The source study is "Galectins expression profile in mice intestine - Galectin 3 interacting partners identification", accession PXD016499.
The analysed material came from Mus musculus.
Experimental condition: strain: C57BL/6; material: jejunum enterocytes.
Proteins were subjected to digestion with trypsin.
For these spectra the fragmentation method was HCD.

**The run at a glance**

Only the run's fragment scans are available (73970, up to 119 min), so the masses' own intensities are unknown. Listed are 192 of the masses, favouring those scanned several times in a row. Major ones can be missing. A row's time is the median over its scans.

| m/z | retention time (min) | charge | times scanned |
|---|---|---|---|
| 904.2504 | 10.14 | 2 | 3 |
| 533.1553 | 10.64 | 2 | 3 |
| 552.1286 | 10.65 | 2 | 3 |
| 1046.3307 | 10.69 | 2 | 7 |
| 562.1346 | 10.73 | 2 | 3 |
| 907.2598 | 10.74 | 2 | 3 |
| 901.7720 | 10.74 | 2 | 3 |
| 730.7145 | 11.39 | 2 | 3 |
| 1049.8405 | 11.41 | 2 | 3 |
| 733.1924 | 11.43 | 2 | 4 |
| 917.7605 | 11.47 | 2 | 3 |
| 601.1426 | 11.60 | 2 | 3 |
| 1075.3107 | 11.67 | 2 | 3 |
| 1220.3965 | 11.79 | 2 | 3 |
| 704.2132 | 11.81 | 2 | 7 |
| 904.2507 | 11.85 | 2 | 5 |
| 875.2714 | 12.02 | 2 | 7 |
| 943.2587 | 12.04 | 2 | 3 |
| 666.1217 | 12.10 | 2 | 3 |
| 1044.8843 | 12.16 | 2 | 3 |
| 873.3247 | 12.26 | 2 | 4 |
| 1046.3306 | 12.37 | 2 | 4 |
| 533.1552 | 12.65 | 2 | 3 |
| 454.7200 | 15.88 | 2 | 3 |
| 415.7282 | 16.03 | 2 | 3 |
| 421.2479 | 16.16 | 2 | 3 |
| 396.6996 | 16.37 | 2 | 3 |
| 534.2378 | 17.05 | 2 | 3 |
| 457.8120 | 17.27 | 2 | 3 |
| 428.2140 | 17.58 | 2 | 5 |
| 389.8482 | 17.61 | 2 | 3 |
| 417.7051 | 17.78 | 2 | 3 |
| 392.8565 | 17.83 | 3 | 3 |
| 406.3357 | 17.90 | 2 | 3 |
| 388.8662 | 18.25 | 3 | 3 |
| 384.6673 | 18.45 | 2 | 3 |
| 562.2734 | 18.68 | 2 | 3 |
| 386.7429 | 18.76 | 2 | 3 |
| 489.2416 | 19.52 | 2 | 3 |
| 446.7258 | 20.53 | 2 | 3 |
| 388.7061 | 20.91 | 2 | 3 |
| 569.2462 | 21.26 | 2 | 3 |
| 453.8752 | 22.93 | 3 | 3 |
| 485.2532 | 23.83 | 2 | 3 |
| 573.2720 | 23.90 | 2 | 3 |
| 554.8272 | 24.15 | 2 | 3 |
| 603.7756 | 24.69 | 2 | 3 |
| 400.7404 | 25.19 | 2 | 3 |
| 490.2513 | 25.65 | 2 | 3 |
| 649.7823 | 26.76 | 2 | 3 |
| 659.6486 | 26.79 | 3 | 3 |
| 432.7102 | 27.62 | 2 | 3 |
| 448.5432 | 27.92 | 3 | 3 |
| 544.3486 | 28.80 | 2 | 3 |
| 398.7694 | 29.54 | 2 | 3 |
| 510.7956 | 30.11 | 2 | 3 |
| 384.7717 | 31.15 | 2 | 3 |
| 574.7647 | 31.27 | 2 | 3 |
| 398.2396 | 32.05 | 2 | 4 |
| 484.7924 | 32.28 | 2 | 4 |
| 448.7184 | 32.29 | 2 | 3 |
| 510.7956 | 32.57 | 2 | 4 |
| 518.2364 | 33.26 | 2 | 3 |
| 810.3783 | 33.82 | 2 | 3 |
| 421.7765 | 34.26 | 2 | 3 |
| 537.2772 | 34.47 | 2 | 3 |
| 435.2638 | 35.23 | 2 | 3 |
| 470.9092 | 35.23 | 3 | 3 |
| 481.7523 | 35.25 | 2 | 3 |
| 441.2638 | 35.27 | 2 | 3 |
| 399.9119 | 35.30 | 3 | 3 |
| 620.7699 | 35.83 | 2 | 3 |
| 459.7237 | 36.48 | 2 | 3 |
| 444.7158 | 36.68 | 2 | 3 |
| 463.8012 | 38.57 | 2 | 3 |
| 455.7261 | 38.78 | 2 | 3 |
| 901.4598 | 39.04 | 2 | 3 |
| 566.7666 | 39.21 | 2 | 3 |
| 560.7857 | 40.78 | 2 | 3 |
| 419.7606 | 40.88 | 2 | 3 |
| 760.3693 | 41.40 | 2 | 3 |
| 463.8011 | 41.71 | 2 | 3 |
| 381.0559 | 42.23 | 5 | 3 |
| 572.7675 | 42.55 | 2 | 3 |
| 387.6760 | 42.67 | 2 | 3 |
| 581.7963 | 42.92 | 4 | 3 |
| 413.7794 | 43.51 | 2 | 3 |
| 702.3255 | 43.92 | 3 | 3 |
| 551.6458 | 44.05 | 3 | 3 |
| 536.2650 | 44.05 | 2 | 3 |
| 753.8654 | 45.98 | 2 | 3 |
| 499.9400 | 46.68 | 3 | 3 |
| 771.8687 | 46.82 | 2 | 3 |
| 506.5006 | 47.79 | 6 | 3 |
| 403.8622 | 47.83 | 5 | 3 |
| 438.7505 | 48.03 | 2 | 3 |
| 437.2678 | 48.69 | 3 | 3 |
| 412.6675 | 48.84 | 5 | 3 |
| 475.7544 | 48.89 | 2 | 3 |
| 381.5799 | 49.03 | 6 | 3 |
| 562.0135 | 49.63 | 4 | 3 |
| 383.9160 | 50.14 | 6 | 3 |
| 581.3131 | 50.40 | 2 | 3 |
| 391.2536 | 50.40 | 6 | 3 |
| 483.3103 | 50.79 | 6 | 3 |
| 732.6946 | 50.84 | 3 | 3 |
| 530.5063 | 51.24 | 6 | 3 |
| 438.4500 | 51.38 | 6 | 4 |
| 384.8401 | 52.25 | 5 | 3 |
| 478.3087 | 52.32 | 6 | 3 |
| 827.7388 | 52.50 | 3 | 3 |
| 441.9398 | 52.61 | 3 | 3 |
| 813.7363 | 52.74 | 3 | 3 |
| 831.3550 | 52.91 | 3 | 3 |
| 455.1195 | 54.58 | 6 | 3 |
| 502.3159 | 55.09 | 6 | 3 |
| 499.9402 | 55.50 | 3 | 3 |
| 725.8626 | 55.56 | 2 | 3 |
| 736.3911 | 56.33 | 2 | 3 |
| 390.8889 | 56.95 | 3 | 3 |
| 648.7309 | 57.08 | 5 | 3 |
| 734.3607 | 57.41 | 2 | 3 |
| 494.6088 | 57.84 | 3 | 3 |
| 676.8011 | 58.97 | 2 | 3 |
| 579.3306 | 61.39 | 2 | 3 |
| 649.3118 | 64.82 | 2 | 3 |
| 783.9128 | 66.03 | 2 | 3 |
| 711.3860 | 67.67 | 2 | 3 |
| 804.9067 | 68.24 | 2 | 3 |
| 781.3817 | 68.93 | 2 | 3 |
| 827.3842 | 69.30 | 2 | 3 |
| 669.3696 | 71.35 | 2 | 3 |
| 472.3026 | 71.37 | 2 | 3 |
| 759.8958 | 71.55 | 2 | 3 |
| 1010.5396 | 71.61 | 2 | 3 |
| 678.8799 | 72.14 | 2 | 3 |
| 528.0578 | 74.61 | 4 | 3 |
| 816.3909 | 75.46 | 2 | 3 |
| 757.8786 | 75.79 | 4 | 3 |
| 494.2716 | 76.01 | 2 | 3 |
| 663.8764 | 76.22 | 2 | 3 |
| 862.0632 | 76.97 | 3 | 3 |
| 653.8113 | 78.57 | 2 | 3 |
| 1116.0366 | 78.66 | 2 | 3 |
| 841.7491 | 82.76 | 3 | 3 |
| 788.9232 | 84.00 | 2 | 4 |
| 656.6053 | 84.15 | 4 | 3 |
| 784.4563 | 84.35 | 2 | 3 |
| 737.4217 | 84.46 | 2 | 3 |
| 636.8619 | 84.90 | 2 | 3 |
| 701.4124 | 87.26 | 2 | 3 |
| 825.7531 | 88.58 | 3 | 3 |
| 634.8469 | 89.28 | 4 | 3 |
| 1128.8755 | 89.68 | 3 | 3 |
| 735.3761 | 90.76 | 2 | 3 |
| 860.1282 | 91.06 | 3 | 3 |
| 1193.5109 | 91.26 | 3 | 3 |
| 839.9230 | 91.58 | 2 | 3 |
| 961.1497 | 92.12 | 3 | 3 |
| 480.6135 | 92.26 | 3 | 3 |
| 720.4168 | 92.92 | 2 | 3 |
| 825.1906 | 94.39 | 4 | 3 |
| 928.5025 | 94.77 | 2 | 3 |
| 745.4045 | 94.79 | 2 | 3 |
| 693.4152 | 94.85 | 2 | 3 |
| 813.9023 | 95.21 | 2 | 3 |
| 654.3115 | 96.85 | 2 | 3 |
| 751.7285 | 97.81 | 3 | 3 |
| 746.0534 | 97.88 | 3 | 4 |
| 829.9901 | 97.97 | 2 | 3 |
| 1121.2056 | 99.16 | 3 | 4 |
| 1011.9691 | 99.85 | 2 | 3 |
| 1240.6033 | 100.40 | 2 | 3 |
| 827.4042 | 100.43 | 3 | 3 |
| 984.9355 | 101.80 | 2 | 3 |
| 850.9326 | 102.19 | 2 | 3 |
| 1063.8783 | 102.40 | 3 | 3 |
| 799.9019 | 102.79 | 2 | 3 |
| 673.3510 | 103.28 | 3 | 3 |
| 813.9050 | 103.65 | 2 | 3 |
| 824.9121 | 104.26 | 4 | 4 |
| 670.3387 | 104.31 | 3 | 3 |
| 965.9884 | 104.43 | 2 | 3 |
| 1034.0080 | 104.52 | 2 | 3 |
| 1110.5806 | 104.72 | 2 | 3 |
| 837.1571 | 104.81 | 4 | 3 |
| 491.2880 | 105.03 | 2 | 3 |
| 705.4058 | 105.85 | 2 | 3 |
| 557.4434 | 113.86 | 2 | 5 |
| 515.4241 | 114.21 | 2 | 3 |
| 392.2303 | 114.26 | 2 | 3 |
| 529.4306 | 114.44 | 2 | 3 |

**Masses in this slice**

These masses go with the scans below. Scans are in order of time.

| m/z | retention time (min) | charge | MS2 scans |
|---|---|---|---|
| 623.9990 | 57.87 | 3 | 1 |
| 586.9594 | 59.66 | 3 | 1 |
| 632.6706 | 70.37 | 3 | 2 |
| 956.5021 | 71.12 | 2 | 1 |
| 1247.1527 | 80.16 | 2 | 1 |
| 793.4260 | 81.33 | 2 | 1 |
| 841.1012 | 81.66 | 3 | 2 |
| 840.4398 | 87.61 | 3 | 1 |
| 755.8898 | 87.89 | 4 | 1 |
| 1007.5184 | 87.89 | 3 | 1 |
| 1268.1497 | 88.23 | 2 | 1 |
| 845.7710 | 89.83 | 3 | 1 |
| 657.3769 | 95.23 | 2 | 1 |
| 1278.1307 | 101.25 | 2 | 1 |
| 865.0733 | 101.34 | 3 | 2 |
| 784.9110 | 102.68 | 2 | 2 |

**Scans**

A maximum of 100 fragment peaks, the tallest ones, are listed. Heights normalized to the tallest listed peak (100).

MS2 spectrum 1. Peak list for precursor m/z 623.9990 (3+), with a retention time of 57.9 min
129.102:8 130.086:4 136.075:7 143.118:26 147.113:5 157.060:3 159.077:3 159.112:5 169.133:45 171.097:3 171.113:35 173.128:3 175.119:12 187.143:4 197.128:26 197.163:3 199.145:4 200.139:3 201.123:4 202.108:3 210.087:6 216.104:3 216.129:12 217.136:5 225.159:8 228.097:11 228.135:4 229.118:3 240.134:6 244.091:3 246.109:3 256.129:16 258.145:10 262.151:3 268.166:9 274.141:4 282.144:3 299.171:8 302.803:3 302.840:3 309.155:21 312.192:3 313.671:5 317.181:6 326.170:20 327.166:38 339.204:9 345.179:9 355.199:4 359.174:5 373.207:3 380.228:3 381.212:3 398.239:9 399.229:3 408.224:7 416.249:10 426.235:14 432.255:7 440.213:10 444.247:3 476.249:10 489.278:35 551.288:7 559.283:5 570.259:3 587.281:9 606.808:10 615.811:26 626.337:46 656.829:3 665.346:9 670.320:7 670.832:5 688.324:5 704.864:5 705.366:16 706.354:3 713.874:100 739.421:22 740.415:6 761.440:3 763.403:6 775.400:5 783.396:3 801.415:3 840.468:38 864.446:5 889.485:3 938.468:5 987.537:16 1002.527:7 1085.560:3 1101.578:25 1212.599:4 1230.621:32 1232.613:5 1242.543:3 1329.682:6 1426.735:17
Peaks accounted for:
a2 143.118
int AS 159.077
int VP-CO 169.133
b2 171.113
int LS-CO 173.128
y1 175.119
int VP 197.128
int LS 201.123
int ASS-H2O 228.097
int GGL 228.135
int VE 229.118
b3-H2O 240.134
int EN 244.091
int ASS 246.109
int SSV-H2O 256.129
b3 258.145
y2 262.151
int SSV 274.141
y6^2+ 313.671
a4 317.181
int PVE 326.170
b4-H2O 327.166
b4 345.179
a5 416.249
b5-H2O 426.235
y4 432.255
int PVEN 440.213
b5 444.247
int NFTI 476.249
y5 489.278
y10^2+ 551.288
int PVENF 587.281
y11-H2O^2+ 606.808
y11^2+ 615.811
y6 626.337
y12-NH3^2+ 656.829
y12^2+ 665.346
y13-H2O^2+ 704.864
y13-NH3^2+ 705.366
y13^2+ 713.874
y7 739.421
y14^2+ 763.403
y8 840.468
y9 987.537
y10 1101.578
y11 1230.621
y12 1329.682
y13 1426.735
Top hit: VASSVPVENFTIHGGLSR
Confidence in the match: secure

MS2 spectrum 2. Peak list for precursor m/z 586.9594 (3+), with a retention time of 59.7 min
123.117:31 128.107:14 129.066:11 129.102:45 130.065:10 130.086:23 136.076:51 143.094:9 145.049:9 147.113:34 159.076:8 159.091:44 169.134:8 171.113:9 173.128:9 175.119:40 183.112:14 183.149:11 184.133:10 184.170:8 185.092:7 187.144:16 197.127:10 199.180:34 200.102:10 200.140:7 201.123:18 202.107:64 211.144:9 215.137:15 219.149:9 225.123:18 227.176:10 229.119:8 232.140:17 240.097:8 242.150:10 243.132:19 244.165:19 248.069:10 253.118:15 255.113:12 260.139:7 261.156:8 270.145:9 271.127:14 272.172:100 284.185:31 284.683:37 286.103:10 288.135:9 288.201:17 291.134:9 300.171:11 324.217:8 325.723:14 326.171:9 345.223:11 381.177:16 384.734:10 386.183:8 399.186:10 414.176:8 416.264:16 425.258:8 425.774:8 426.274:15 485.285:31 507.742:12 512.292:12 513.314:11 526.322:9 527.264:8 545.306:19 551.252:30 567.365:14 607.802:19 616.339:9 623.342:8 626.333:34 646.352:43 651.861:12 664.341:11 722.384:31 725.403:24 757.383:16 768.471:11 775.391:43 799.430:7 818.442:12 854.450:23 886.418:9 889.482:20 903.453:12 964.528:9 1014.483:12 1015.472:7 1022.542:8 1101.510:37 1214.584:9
Peaks accounted for:
imm(W) 159.091
y1 175.119
y2 288.201
b4-H2O 414.176
y3 425.258
y8^2+ 507.742
y4 512.292
b5-H2O 527.264
y9^2+ 551.252
y10^2+ 607.802
y5 626.333
y11^2+ 664.341
y6 725.403
y12^2+ 757.383
y7 854.450
y8 1014.483
y9 1101.510
y10 1214.584
Top hit: SGTWLISC[Carbamidomethyl]EVNSHLR
Confidence in the match: secure

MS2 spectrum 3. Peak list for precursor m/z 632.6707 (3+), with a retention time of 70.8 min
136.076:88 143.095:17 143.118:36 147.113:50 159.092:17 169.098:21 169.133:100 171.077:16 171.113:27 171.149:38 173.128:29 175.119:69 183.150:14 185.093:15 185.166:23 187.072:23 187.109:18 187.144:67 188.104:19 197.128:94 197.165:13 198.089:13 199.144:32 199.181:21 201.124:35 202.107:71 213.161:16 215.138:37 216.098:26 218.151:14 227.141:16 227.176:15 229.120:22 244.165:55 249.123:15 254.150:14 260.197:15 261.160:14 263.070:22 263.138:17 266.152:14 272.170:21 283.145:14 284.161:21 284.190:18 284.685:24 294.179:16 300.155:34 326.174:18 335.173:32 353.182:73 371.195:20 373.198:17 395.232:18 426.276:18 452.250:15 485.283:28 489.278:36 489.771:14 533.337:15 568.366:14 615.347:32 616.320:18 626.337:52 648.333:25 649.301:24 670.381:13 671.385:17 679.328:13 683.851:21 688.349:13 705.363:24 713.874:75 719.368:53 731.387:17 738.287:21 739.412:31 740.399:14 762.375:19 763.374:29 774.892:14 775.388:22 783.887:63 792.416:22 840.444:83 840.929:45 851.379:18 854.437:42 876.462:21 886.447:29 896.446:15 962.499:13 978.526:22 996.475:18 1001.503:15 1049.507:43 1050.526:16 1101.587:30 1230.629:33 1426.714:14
Compared with scan 1, this peptide measures about 26.02 Da heavier. Recurring here: that scan's y1, y5, y6, y7, y10, y11 and y13^2+. Moved by the same mass: that scan's b2 to 197.128, b3 to 284.161, b4 to 371.195.
Peaks accounted for:
a2 169.133
y1 175.119
b2 197.128
b3-H2O 266.152
b3 284.161
int PVE 326.174
b4-H2O 353.182
b4 371.195
b5-H2O 452.250
y5 489.278
y6 626.337
y13-NH3^2+ 705.363
y13^2+ 713.874
y7 739.412
y10 1101.587
y11 1230.629
Top hit: [Delta:H(2)C(2)]-VASSVPVENFTIHGGLSR
Confidence in the match: probable

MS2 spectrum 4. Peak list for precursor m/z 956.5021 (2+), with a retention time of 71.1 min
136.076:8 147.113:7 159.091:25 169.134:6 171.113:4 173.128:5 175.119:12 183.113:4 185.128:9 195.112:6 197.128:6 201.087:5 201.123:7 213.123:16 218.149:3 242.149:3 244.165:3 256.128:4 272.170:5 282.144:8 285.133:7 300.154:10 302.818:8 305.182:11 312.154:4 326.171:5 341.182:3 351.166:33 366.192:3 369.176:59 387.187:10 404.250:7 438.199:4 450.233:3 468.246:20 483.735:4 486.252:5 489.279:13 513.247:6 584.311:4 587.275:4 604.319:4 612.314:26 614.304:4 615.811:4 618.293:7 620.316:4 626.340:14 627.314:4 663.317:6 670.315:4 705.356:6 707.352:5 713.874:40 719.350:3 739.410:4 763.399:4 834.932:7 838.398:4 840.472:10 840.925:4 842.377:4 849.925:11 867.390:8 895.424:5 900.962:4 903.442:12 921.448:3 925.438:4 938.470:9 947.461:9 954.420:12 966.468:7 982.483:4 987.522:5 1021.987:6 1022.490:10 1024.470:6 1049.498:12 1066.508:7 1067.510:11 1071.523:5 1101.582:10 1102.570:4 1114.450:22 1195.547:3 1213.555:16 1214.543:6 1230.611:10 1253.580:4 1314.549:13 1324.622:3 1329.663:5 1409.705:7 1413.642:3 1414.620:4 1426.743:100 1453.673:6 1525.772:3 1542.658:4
Relative to scan 1, the neutral mass is about 42.01 Da heavier. Shared peaks include that scan's y8, y9, y10, y11, y11^2+, y13, y13^2+ and y14^2+. Shifted by that mass: scan 1's b2 to 213.123, b3 to 300.154, b4 to 387.187, b5 to 486.252.
Peaks accounted for:
int VP-CO 169.134
int GL 171.113
int LS-CO 173.128
y1 175.119
int LS-H2O 183.113
a2 185.128
b2-H2O 195.112
int VP 197.128
int LS 201.123
b2 213.123
b3-H2O 282.144
b3 300.154
int PVE 326.171
b4-H2O 369.176
b4 387.187
b5-H2O 468.246
b5 486.252
y5 489.279
y11^2+ 615.811
y6 626.340
y13-NH3^2+ 705.356
y13^2+ 713.874
y7 739.410
y14^2+ 763.399
y8 840.472
y9 987.522
y10 1101.582
y11 1230.611
y13-NH3 1409.705
y13 1426.743
Top hit: [Acetyl]-VASSVPVENFTIHGGLSR
Confidence in the match: probable

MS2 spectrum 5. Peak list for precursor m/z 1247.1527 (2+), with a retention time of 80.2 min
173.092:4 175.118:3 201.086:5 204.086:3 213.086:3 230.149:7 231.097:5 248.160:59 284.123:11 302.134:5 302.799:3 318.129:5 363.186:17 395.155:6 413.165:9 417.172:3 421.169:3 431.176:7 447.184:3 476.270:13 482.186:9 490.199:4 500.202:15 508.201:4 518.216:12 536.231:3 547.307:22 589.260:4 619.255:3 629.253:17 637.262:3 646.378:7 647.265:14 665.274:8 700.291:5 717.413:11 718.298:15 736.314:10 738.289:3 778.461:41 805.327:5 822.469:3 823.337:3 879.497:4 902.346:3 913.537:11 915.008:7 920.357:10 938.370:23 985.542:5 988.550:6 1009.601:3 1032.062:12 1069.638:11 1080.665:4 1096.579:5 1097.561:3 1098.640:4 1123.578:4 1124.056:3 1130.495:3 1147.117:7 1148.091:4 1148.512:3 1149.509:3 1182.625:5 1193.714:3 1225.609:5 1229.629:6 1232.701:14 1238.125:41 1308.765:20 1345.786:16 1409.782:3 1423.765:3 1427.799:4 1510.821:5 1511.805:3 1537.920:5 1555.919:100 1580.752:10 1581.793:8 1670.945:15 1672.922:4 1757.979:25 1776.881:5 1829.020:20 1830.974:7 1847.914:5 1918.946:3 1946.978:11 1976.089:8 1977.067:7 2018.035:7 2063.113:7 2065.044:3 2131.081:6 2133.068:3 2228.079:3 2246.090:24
Peaks accounted for:
a2 173.092
b2 201.086
int DP 213.086
y2-H2O 230.149
int TE 231.097
y2 248.160
b3-H2O 284.123
b3 302.134
int TES 318.129
y3 363.186
b4-H2O 413.165
int FASD 421.169
b4 431.176
y4 476.270
b5-H2O 500.202
b5 518.216
y5 547.307
y6 646.378
b6-H2O 647.265
b6 665.274
y7 717.413
b7-H2O 718.298
b7 736.314
y14^2+ 778.461
b8-H2O 805.327
b8 823.337
y16^2+ 879.497
y9 913.537
y17^2+ 915.008
b9-H2O 920.357
b9 938.370
y18^2+ 988.550
y19^2+ 1032.062
y10 1069.638
y20^2+ 1096.579
b21^2+ 1123.578
b11-H2O 1130.495
y21^2+ 1147.117
b11 1148.512
b11 13C 1149.509
y22^2+ 1182.625
y11 1232.701
precursor-H2O^2+ 1238.125
y12 1345.786
y14-H2O 1537.920
y14 1555.919
b14 1580.752
y15 1670.945
y16 1757.979
b16 1776.881
y17 1829.020
b17 1847.914
b18 1946.978
y18 1976.089
b19 2018.035
y19 2063.113
b20 2131.081
Top hit: EATESFASDPILYRPVAVALDTK
Confidence in the match: secure

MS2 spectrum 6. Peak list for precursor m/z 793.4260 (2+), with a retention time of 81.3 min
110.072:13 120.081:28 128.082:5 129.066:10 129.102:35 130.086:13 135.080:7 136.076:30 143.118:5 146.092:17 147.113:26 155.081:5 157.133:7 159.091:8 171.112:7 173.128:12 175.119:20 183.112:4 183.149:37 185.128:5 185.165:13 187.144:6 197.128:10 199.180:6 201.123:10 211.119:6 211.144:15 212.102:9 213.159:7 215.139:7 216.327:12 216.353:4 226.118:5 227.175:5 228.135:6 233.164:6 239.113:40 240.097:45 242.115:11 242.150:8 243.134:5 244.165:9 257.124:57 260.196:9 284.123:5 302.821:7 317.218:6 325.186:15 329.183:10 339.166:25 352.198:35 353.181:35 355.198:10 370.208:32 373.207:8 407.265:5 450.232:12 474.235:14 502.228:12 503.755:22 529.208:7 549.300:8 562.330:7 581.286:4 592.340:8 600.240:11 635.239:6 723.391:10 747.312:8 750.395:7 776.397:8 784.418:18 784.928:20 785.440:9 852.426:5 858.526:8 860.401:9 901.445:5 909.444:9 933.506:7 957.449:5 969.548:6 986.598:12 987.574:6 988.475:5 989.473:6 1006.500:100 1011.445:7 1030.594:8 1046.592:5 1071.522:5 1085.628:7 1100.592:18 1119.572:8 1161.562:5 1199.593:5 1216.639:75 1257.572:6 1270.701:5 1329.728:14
Peaks accounted for:
imm(F) 120.081
y1-H2O 129.102
y1-NH3 130.086
y1 147.113
int PG 155.081
int LP-CO 183.149
int LP 211.144
b2-H2O 239.113
b2-NH3 240.097
int QL 242.150
b2 257.124
y2 260.196
int PGE 284.123
b3-H2O 352.198
b3-NH3 353.181
b3 370.208
y3 407.265
b4-NH3 450.232
y9^2+ 503.755
int PGEMN 529.208
b5-H2O 562.330
y5 592.340
int PGEMNA 600.240
y6 723.391
precursor-H2O^2+ 784.418
y7 852.426
y8 909.444
y9-NH3 989.473
y9 1006.500
b11-H2O 1161.562
y11 1216.639
y12 1329.728
Top hit: QQLPLPGEMNAFLK
Confidence in the match: secure

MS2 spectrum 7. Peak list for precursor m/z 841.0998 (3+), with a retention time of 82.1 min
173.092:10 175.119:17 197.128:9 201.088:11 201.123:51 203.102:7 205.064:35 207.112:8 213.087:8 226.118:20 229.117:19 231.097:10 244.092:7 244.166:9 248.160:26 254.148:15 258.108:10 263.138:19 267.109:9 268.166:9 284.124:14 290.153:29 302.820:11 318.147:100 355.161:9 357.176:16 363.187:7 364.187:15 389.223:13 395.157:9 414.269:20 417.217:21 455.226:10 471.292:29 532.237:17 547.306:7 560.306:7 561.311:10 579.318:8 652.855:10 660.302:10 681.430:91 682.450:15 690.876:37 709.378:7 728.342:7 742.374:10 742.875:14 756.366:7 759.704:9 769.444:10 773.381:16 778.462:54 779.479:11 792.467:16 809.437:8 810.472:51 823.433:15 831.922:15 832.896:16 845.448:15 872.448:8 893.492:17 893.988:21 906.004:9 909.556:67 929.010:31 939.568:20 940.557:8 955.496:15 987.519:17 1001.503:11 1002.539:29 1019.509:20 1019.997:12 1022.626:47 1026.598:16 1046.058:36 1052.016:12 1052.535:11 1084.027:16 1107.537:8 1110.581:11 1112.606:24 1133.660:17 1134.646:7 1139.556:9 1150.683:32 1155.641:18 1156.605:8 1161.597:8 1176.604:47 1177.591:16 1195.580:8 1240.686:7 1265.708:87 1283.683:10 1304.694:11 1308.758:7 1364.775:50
Peaks accounted for:
a2 173.092
b2 201.088
y2 248.160
b3-H2O 284.124
y3 363.187
y5 547.306
y14^2+ 778.462
y16^2+ 893.492
y16^2+ 13C 893.988
y17^2+ 929.010
y18^2+ 1002.539
y19^2+ 1046.058
y20^2+ 1110.581
Top hit: EATESFAS[Formyl]DPILYRPVAVALDTK
Confidence in the match: uncertain

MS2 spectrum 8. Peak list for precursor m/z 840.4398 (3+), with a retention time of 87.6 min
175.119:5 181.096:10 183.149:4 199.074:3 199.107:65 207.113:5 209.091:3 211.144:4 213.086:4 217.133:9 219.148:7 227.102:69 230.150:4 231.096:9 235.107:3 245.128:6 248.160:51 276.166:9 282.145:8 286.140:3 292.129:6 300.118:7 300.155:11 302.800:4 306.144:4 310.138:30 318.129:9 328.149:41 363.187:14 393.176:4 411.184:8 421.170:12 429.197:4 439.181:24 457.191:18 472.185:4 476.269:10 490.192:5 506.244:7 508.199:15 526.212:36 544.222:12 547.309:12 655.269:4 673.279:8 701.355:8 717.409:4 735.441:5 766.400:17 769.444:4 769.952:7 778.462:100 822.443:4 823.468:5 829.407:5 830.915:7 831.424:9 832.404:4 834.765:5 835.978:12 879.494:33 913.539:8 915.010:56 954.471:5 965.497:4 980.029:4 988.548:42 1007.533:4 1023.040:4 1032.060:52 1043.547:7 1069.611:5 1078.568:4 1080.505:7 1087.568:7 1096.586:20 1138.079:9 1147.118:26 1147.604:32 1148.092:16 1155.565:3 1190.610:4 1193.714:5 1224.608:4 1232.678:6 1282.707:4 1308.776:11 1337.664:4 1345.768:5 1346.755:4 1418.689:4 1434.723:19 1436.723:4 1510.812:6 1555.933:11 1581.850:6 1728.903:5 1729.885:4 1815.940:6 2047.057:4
Relative to scan 5, the neutral mass is about 26.01 Da heavier. Recurring here: scan 5's y14, y14^2+, y16^2+, y17^2+, y18^2+, y19^2+, y20^2+ and y21^2+. Shifted by that mass: that scan's b3 to 328.149, b4 to 457.191, b5 to 544.222.
Peaks accounted for:
int PI-CO 183.149
a2 199.107
int SF-CO 207.113
b2-H2O 209.091
int PI 211.144
int DP 213.086
b2 227.102
y2-H2O 230.150
int TE 231.096
int SF 235.107
y2 248.160
int SDP 300.118
a3 300.155
int SFA 306.144
b3-H2O 310.138
int TES 318.129
b3 328.149
y3 363.187
int SFAS 393.176
int FASD 421.170
a4 429.197
b4-H2O 439.181
b4 457.191
y4 476.269
b5-H2O 526.212
b5 544.222
y5 547.309
b6-H2O 673.279
y7 717.409
y14-H2O^2+ 769.444
y14-NH3^2+ 769.952
y14^2+ 778.462
precursor-NH3^3+ 834.765
y15^2+ 835.978
y16^2+ 879.494
y9 913.539
y17^2+ 915.010
y18-NH3^2+ 980.029
y18^2+ 988.548
y19-H2O^2+ 1023.040
y19^2+ 1032.060
y20-H2O^2+ 1087.568
y20^2+ 1096.586
y21^2+ 1147.118
y11 1232.678
y12 1345.768
y14 1555.933
Top hit: [Delta:H(2)C(2)]-EATESFASDPILYRPVAVALDTK
Confidence in the match: probable

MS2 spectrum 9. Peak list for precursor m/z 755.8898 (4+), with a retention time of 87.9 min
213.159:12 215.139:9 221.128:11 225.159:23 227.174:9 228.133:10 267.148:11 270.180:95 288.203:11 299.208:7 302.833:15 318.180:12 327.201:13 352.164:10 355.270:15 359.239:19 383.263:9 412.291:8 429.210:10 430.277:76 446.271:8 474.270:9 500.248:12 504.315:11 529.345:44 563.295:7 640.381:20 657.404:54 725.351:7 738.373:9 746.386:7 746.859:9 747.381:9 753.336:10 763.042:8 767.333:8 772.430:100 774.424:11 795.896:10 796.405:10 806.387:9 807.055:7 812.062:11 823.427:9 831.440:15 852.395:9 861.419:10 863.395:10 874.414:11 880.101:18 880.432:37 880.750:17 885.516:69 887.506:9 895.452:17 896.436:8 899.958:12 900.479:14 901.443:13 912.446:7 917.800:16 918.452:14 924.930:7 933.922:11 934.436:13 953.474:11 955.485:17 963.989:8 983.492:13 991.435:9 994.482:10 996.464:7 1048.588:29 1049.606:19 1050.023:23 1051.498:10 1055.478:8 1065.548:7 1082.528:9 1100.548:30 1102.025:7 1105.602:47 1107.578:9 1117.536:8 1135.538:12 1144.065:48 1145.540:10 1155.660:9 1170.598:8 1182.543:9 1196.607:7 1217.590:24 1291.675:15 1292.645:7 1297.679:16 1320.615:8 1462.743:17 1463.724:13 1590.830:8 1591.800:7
Peaks accounted for:
int VL 213.159
int QV 228.133
b3 270.180
y2 288.203
int LGF 318.180
int GVLG 327.201
int GFF 352.164
a4 355.270
y3 359.239
b4 383.263
y4 430.277
y5 529.345
y6-NH3 640.381
y6 657.404
y21^3+ 763.042
y7 772.430
y22^3+ 812.062
y15^2+ 831.440
y24^3+ 880.101
y24^3+ 13C 880.432
y8 885.516
y16^2+ 899.958
y25^3+ 917.800
y17-NH3^2+ 955.485
y17^2+ 963.989
y9 1048.588
y19^2+ 1050.023
y20^2+ 1100.548
y10 1105.602
y21-NH3^2+ 1135.538
y21^2+ 1144.065
y22^2+ 1217.590
y11 1291.675
y13 1462.743
y14 1590.830
Top hit: LGVLGFFSTGDQHAKGNWGYLDQVAALR
Confidence in the match: secure

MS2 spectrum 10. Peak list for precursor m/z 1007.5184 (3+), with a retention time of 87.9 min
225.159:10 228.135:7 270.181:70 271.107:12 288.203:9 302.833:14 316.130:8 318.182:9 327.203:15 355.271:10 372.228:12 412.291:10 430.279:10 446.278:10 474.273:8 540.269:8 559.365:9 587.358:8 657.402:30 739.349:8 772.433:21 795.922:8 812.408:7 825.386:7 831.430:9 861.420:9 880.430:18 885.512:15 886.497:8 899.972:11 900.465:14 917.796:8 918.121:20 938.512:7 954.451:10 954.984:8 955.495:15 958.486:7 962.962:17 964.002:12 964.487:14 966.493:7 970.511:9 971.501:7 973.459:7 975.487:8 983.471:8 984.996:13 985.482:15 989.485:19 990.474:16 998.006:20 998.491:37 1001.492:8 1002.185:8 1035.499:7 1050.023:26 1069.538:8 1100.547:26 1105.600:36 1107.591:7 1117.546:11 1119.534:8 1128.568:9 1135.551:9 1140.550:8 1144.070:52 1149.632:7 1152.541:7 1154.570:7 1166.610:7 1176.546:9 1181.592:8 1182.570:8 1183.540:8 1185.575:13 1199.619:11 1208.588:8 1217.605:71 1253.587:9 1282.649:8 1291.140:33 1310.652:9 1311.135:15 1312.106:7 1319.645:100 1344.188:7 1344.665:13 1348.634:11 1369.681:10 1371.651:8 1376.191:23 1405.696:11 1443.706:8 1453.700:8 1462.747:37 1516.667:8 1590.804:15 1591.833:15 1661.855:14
The same neutral mass as scan 9, at another charge and at about the same time. Recurring here: scan 9's y15^2+, y16^2+, y17^2+, y19^2+, y20^2+, y21^2+, y22^2+ and y25^3+.
Peaks accounted for:
int QV 228.135
b3 270.181
y2 288.203
int LGF 318.182
int GVLG 327.203
y4 430.279
a6 559.365
b6 587.358
y6 657.402
y7 772.433
y14^2+ 795.922
y15^2+ 831.430
y8 885.512
y16^2+ 899.972
y25^3+ 917.796
y17-H2O^2+ 954.984
y17-NH3^2+ 955.495
b18^2+ 958.486
y17^2+ 964.002
y19^2+ 1050.023
y20^2+ 1100.547
y10 1105.600
y21-NH3^2+ 1135.551
y21^2+ 1144.070
b22^2+ 1182.570
y22-H2O^2+ 1208.588
y22^2+ 1217.605
y23^2+ 1291.140
y24-H2O^2+ 1310.652
y24-NH3^2+ 1311.135
y24^2+ 1319.645
y25^2+ 1376.191
y12 1405.696
y13 1462.747
y15 1661.855
Top hit: LGVLGFFSTGDQHAKGNWGYLDQVAALR
Confidence in the match: secure

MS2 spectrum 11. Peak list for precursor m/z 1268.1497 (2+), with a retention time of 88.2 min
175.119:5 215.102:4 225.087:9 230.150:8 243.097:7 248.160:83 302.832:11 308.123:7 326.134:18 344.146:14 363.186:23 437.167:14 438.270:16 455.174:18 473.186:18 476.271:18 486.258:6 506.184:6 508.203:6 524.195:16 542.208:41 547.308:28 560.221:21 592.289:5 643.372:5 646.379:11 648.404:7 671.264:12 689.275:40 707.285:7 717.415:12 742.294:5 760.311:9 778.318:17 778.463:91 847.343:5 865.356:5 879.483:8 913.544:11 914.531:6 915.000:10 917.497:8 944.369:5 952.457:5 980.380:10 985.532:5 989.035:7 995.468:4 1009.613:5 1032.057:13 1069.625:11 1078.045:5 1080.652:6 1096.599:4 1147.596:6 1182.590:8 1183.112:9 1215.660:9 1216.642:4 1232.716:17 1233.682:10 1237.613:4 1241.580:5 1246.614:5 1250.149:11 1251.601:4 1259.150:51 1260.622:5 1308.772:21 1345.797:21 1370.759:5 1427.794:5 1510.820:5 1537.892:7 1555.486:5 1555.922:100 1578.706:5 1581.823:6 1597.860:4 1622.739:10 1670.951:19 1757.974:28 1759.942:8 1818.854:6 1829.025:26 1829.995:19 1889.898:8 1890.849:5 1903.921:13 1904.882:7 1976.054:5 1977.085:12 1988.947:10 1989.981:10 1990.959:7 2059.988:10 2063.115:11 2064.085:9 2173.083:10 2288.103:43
Compared with scan 5, the neutral mass is about 41.99 Da heavier. Recurring here: that scan's y16, y16^2+, y17, y17^2+, y18, y19, y19^2+ and y20^2+. Shifted by that mass: that scan's b5 to 560.221, b6 to 707.285, b7 to 778.318, b9 to 980.380, b14 to 1622.739.
Peaks accounted for:
a2 215.102
b2-H2O 225.087
y2-H2O 230.150
b2 243.097
y2 248.160
b3-H2O 326.134
b3 344.146
y3 363.186
int PVAVA 438.270
b4-H2O 455.174
b4 473.186
y4 476.271
b5-H2O 542.208
y5 547.308
b5 560.221
y6 646.379
b6-H2O 689.275
b6 707.285
y7 717.415
b7-H2O 760.311
b7 778.318
y14^2+ 778.463
b8-H2O 847.343
b8 865.356
y16^2+ 879.483
y9 913.544
y17^2+ 915.000
b9 980.380
y19^2+ 1032.057
y10 1069.625
b20-H2O^2+ 1078.045
y20^2+ 1096.599
y11-NH3 1215.660
y11 1232.716
precursor-H2O^2+ 1259.150
y12 1345.797
y14-H2O 1537.892
y14 1555.922
b14 1622.739
y15 1670.951
y16 1757.974
y17 1829.025
b17 1889.898
y18 1976.054
y19 2063.115
b20 2173.083
b21 2288.103
Top hit: [Acetyl]-EATESFASDPILYRPVAVALDTK
Confidence in the match: probable

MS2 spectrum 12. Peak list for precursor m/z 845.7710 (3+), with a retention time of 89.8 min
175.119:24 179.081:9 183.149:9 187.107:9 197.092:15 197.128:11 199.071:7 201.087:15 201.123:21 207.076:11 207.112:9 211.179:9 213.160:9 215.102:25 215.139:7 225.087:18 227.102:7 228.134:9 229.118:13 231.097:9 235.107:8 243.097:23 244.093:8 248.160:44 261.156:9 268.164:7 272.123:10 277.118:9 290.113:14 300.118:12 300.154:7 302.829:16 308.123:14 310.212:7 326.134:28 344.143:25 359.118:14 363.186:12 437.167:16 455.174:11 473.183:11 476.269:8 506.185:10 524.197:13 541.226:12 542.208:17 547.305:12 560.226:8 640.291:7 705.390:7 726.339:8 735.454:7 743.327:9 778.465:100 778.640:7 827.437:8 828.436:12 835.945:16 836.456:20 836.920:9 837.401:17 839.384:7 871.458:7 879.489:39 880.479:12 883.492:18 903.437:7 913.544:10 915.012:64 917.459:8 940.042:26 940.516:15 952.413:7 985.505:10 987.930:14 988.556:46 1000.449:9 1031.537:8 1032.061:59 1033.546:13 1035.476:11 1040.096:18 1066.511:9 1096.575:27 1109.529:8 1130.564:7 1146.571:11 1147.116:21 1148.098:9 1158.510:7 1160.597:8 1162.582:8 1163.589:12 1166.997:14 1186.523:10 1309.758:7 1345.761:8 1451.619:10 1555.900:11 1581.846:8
The same neutral mass as scan 11, at another charge, but 2 min later. Shared peaks include scan 11's y5, y9, y14, y14^2+, y16^2+, y17^2+, y19^2+ and y20^2+.
Peaks accounted for:
int PV 197.128
int LD-CO 201.123
int SF-CO 207.112
a2 215.102
b2-H2O 225.087
int LD 229.118
int TE 231.097
int SF 235.107
b2 243.097
y2 248.160
int PVA 268.164
int SDP 300.118
int ALD 300.154
b3-H2O 326.134
b3 344.143
y3 363.186
b4-H2O 455.174
b4 473.183
y4 476.269
b5-H2O 542.208
y5 547.305
b5 560.226
y14^2+ 778.465
y16^2+ 879.489
y9 913.544
y17^2+ 915.012
y18^2+ 988.556
y19^2+ 1032.061
y20^2+ 1096.575
y21^2+ 1147.116
y12 1345.761
y14 1555.900
Top hit: [Acetyl]-EATESFASDPILYRPVAVALDTK
Confidence in the match: favoured

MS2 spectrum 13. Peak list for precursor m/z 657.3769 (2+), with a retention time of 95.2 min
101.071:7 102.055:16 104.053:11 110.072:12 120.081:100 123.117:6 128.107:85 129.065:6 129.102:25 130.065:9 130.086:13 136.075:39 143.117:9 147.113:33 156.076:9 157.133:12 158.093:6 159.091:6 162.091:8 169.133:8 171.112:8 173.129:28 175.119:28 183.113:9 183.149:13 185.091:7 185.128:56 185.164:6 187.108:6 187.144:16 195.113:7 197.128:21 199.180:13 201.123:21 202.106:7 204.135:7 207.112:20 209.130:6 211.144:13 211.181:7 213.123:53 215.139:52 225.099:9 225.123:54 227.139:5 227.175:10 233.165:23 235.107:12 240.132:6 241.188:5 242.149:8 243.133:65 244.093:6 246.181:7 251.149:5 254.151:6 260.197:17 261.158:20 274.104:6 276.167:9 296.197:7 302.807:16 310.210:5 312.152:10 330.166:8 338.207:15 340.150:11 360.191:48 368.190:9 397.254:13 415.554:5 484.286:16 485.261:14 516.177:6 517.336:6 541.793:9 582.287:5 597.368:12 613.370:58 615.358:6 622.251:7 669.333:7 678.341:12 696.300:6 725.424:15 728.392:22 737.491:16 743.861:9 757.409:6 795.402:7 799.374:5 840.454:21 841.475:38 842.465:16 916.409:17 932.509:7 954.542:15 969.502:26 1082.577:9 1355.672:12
Peaks accounted for:
imm(F) 120.081
y1-H2O 129.102
y1-NH3 130.086
y1 147.113
a2 185.128
b2-H2O 195.113
b2 213.123
y2 246.181
b3 360.191
int PNGV 368.190
y6 613.370
y7 728.392
y8 841.475
b9 969.502
Top hit: [Acetyl]-GLFIIDPNGVVK
Confidence in the match: probable

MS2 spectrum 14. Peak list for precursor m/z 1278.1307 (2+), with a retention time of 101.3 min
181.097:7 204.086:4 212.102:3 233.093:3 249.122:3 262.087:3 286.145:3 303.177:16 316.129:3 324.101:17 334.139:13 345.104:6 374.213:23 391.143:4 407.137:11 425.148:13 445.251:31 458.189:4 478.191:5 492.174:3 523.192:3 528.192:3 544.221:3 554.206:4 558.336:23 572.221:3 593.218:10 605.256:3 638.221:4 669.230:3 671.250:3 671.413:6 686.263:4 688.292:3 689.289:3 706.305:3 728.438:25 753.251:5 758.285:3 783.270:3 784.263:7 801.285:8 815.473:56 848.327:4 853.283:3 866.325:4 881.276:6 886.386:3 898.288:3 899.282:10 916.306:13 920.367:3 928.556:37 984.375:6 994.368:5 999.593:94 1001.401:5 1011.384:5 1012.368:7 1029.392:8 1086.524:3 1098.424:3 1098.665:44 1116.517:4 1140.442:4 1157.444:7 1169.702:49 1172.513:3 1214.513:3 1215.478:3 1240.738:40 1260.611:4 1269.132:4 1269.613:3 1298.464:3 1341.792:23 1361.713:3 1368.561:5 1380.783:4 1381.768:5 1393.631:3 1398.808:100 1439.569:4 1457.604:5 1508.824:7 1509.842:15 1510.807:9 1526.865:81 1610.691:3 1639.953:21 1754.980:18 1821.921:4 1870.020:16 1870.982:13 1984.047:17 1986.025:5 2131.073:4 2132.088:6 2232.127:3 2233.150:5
Peaks accounted for:
int TF 249.122
int C[Carbamidomethyl]T 262.087
y2 303.177
b2 324.101
int NDD 345.104
y3 374.213
b3-H2O 407.137
b3 425.148
y4 445.251
int NDDI 458.189
int TFND 478.191
int FNDD 492.174
a4 544.221
b4-H2O 554.206
y5 558.336
b4 572.221
b5-NH3 669.230
y6 671.413
b5 686.263
y7 728.438
b6-H2O 783.270
b6-NH3 784.263
b6 801.285
y8 815.473
b7-H2O 898.288
b7-NH3 899.282
b7 916.306
y9 928.556
y10 999.593
a8 1001.401
b8-H2O 1011.384
b8-NH3 1012.368
b8 1029.392
y11 1098.665
b9-NH3 1140.442
b9 1157.444
y12 1169.702
y13 1240.738
precursor-H2O^2+ 1269.132
precursor-NH3^2+ 1269.613
y14 1341.792
b12-H2O 1368.561
y15-H2O 1380.783
y15-NH3 1381.768
y15 1398.808
b13-H2O 1439.569
b13 1457.604
y16-NH3 1509.842
y16 1526.865
b15-NH3 1610.691
y17 1639.953
y18 1754.980
y19 1870.020
y20 1984.047
y22 2232.127
y22 13C 2233.150
Top hit: YC[Carbamidomethyl]TFNDDIQGTAAVALSGLLAAQR
Confidence in the match: secure

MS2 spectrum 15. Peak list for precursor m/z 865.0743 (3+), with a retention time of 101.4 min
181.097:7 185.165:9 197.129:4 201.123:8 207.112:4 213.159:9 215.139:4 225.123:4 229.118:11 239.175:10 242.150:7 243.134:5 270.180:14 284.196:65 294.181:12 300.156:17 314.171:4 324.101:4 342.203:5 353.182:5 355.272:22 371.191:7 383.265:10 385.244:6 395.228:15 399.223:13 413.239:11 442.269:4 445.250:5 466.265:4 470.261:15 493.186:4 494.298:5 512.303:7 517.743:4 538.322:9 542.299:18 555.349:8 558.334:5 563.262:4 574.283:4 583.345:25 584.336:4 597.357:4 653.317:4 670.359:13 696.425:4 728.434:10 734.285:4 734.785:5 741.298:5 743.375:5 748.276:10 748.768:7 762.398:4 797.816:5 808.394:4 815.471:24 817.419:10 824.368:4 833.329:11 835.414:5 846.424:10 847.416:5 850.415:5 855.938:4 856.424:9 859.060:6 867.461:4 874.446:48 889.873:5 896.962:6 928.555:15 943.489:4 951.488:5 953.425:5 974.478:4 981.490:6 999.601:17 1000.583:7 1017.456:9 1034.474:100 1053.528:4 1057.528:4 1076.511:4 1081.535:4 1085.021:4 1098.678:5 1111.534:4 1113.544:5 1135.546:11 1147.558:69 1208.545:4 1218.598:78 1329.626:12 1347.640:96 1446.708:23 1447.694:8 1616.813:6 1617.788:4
Peaks accounted for:
b2 324.101
y4 445.250
y5 558.334
y7 728.434
y8 815.471
precursor-H2O^3+ 859.060
y18^2+ 896.962
y9 928.555
y10 999.601
y21-NH3^2+ 1076.511
y21^2+ 1085.021
y11 1098.678
y22^2+ 1135.546
Top hit: YC[Carbamidomethyl]TFNDDIQGTAAVALSGLLAAQR and a potassium ion in place of a proton (+37.956 Da), position not fixed by the fragments
Confidence in the match: uncertain

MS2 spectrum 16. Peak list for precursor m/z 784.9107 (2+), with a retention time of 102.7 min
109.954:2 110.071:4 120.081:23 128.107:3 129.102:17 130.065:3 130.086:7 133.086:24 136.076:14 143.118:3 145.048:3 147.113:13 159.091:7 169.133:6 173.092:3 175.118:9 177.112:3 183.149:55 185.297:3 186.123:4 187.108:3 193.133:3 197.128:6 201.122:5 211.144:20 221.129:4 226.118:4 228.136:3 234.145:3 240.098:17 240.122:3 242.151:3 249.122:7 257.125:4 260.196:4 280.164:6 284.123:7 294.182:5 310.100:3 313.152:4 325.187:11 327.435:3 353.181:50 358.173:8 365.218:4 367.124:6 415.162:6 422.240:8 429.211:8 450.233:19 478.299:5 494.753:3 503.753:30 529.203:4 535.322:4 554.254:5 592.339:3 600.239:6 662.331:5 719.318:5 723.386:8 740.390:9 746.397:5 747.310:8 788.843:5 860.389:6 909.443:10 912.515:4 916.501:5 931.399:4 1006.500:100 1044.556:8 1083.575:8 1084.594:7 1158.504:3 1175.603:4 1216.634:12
Relative to scan 6, this peptide measures about 17.03 Da lighter. The peaks in common include scan 6's y1, y2, y5, y6, y8, y9, y9^2+ and y11. Moved by the same mass: scan 6's b2 to 240.098, b3 to 353.181.
Peaks accounted for:
imm(F) 120.081
y1-H2O 129.102
y1-NH3 130.086
y1 147.113
int LP-CO 183.149
int LP 211.144
b2 240.098
int QL 242.151
y2 260.196
int PGE 284.123
a3 325.187
b3 353.181
int PLPG 365.218
int PGEM 415.162
a4 422.240
b4 450.233
y4 478.299
y9-H2O^2+ 494.753
y9^2+ 503.753
int PGEMN 529.203
y5 592.339
int PGEMNA 600.239
y6 723.386
y8 909.443
y9 1006.500
y11 1216.634
Top hit: [Gln->pyro-Glu]-QQLPLPGEMNAFLK
Confidence in the match: secure

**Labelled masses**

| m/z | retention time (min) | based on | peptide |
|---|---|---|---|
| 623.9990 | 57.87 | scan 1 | VASSVPVENFTIHGGLSR |
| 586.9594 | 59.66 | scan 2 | SGTWLISC[Carbamidomethyl]EVNSHLR |
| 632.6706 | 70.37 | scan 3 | [Delta:H(2)C(2)]-VASSVPVENFTIHGGLSR |
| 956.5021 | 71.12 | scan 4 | [Acetyl]-VASSVPVENFTIHGGLSR |
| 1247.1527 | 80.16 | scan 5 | EATESFASDPILYRPVAVALDTK |
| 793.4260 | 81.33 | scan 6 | QQLPLPGEMNAFLK |
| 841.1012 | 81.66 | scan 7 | EATESFAS[Formyl]DPILYRPVAVALDTK (only a guess) |
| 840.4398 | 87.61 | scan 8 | [Delta:H(2)C(2)]-EATESFASDPILYRPVAVALDTK |
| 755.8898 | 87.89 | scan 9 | LGVLGFFSTGDQHAKGNWGYLDQVAALR |
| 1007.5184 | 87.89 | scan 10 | LGVLGFFSTGDQHAKGNWGYLDQVAALR |
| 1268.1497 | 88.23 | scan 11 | [Acetyl]-EATESFASDPILYRPVAVALDTK |
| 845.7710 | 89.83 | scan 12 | [Acetyl]-EATESFASDPILYRPVAVALDTK (uncertain) |
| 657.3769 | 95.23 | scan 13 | [Acetyl]-GLFIIDPNGVVK |
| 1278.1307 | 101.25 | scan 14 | YC[Carbamidomethyl]TFNDDIQGTAAVALSGLLAAQR |
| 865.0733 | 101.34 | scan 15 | YC[Carbamidomethyl]TFNDDIQGTAAVALSGLLAAQR plus a potassium ion in place of a proton (+37.956 Da), site not determined (only a guess) |
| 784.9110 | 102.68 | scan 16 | [Gln->pyro-Glu]-QQLPLPGEMNAFLK |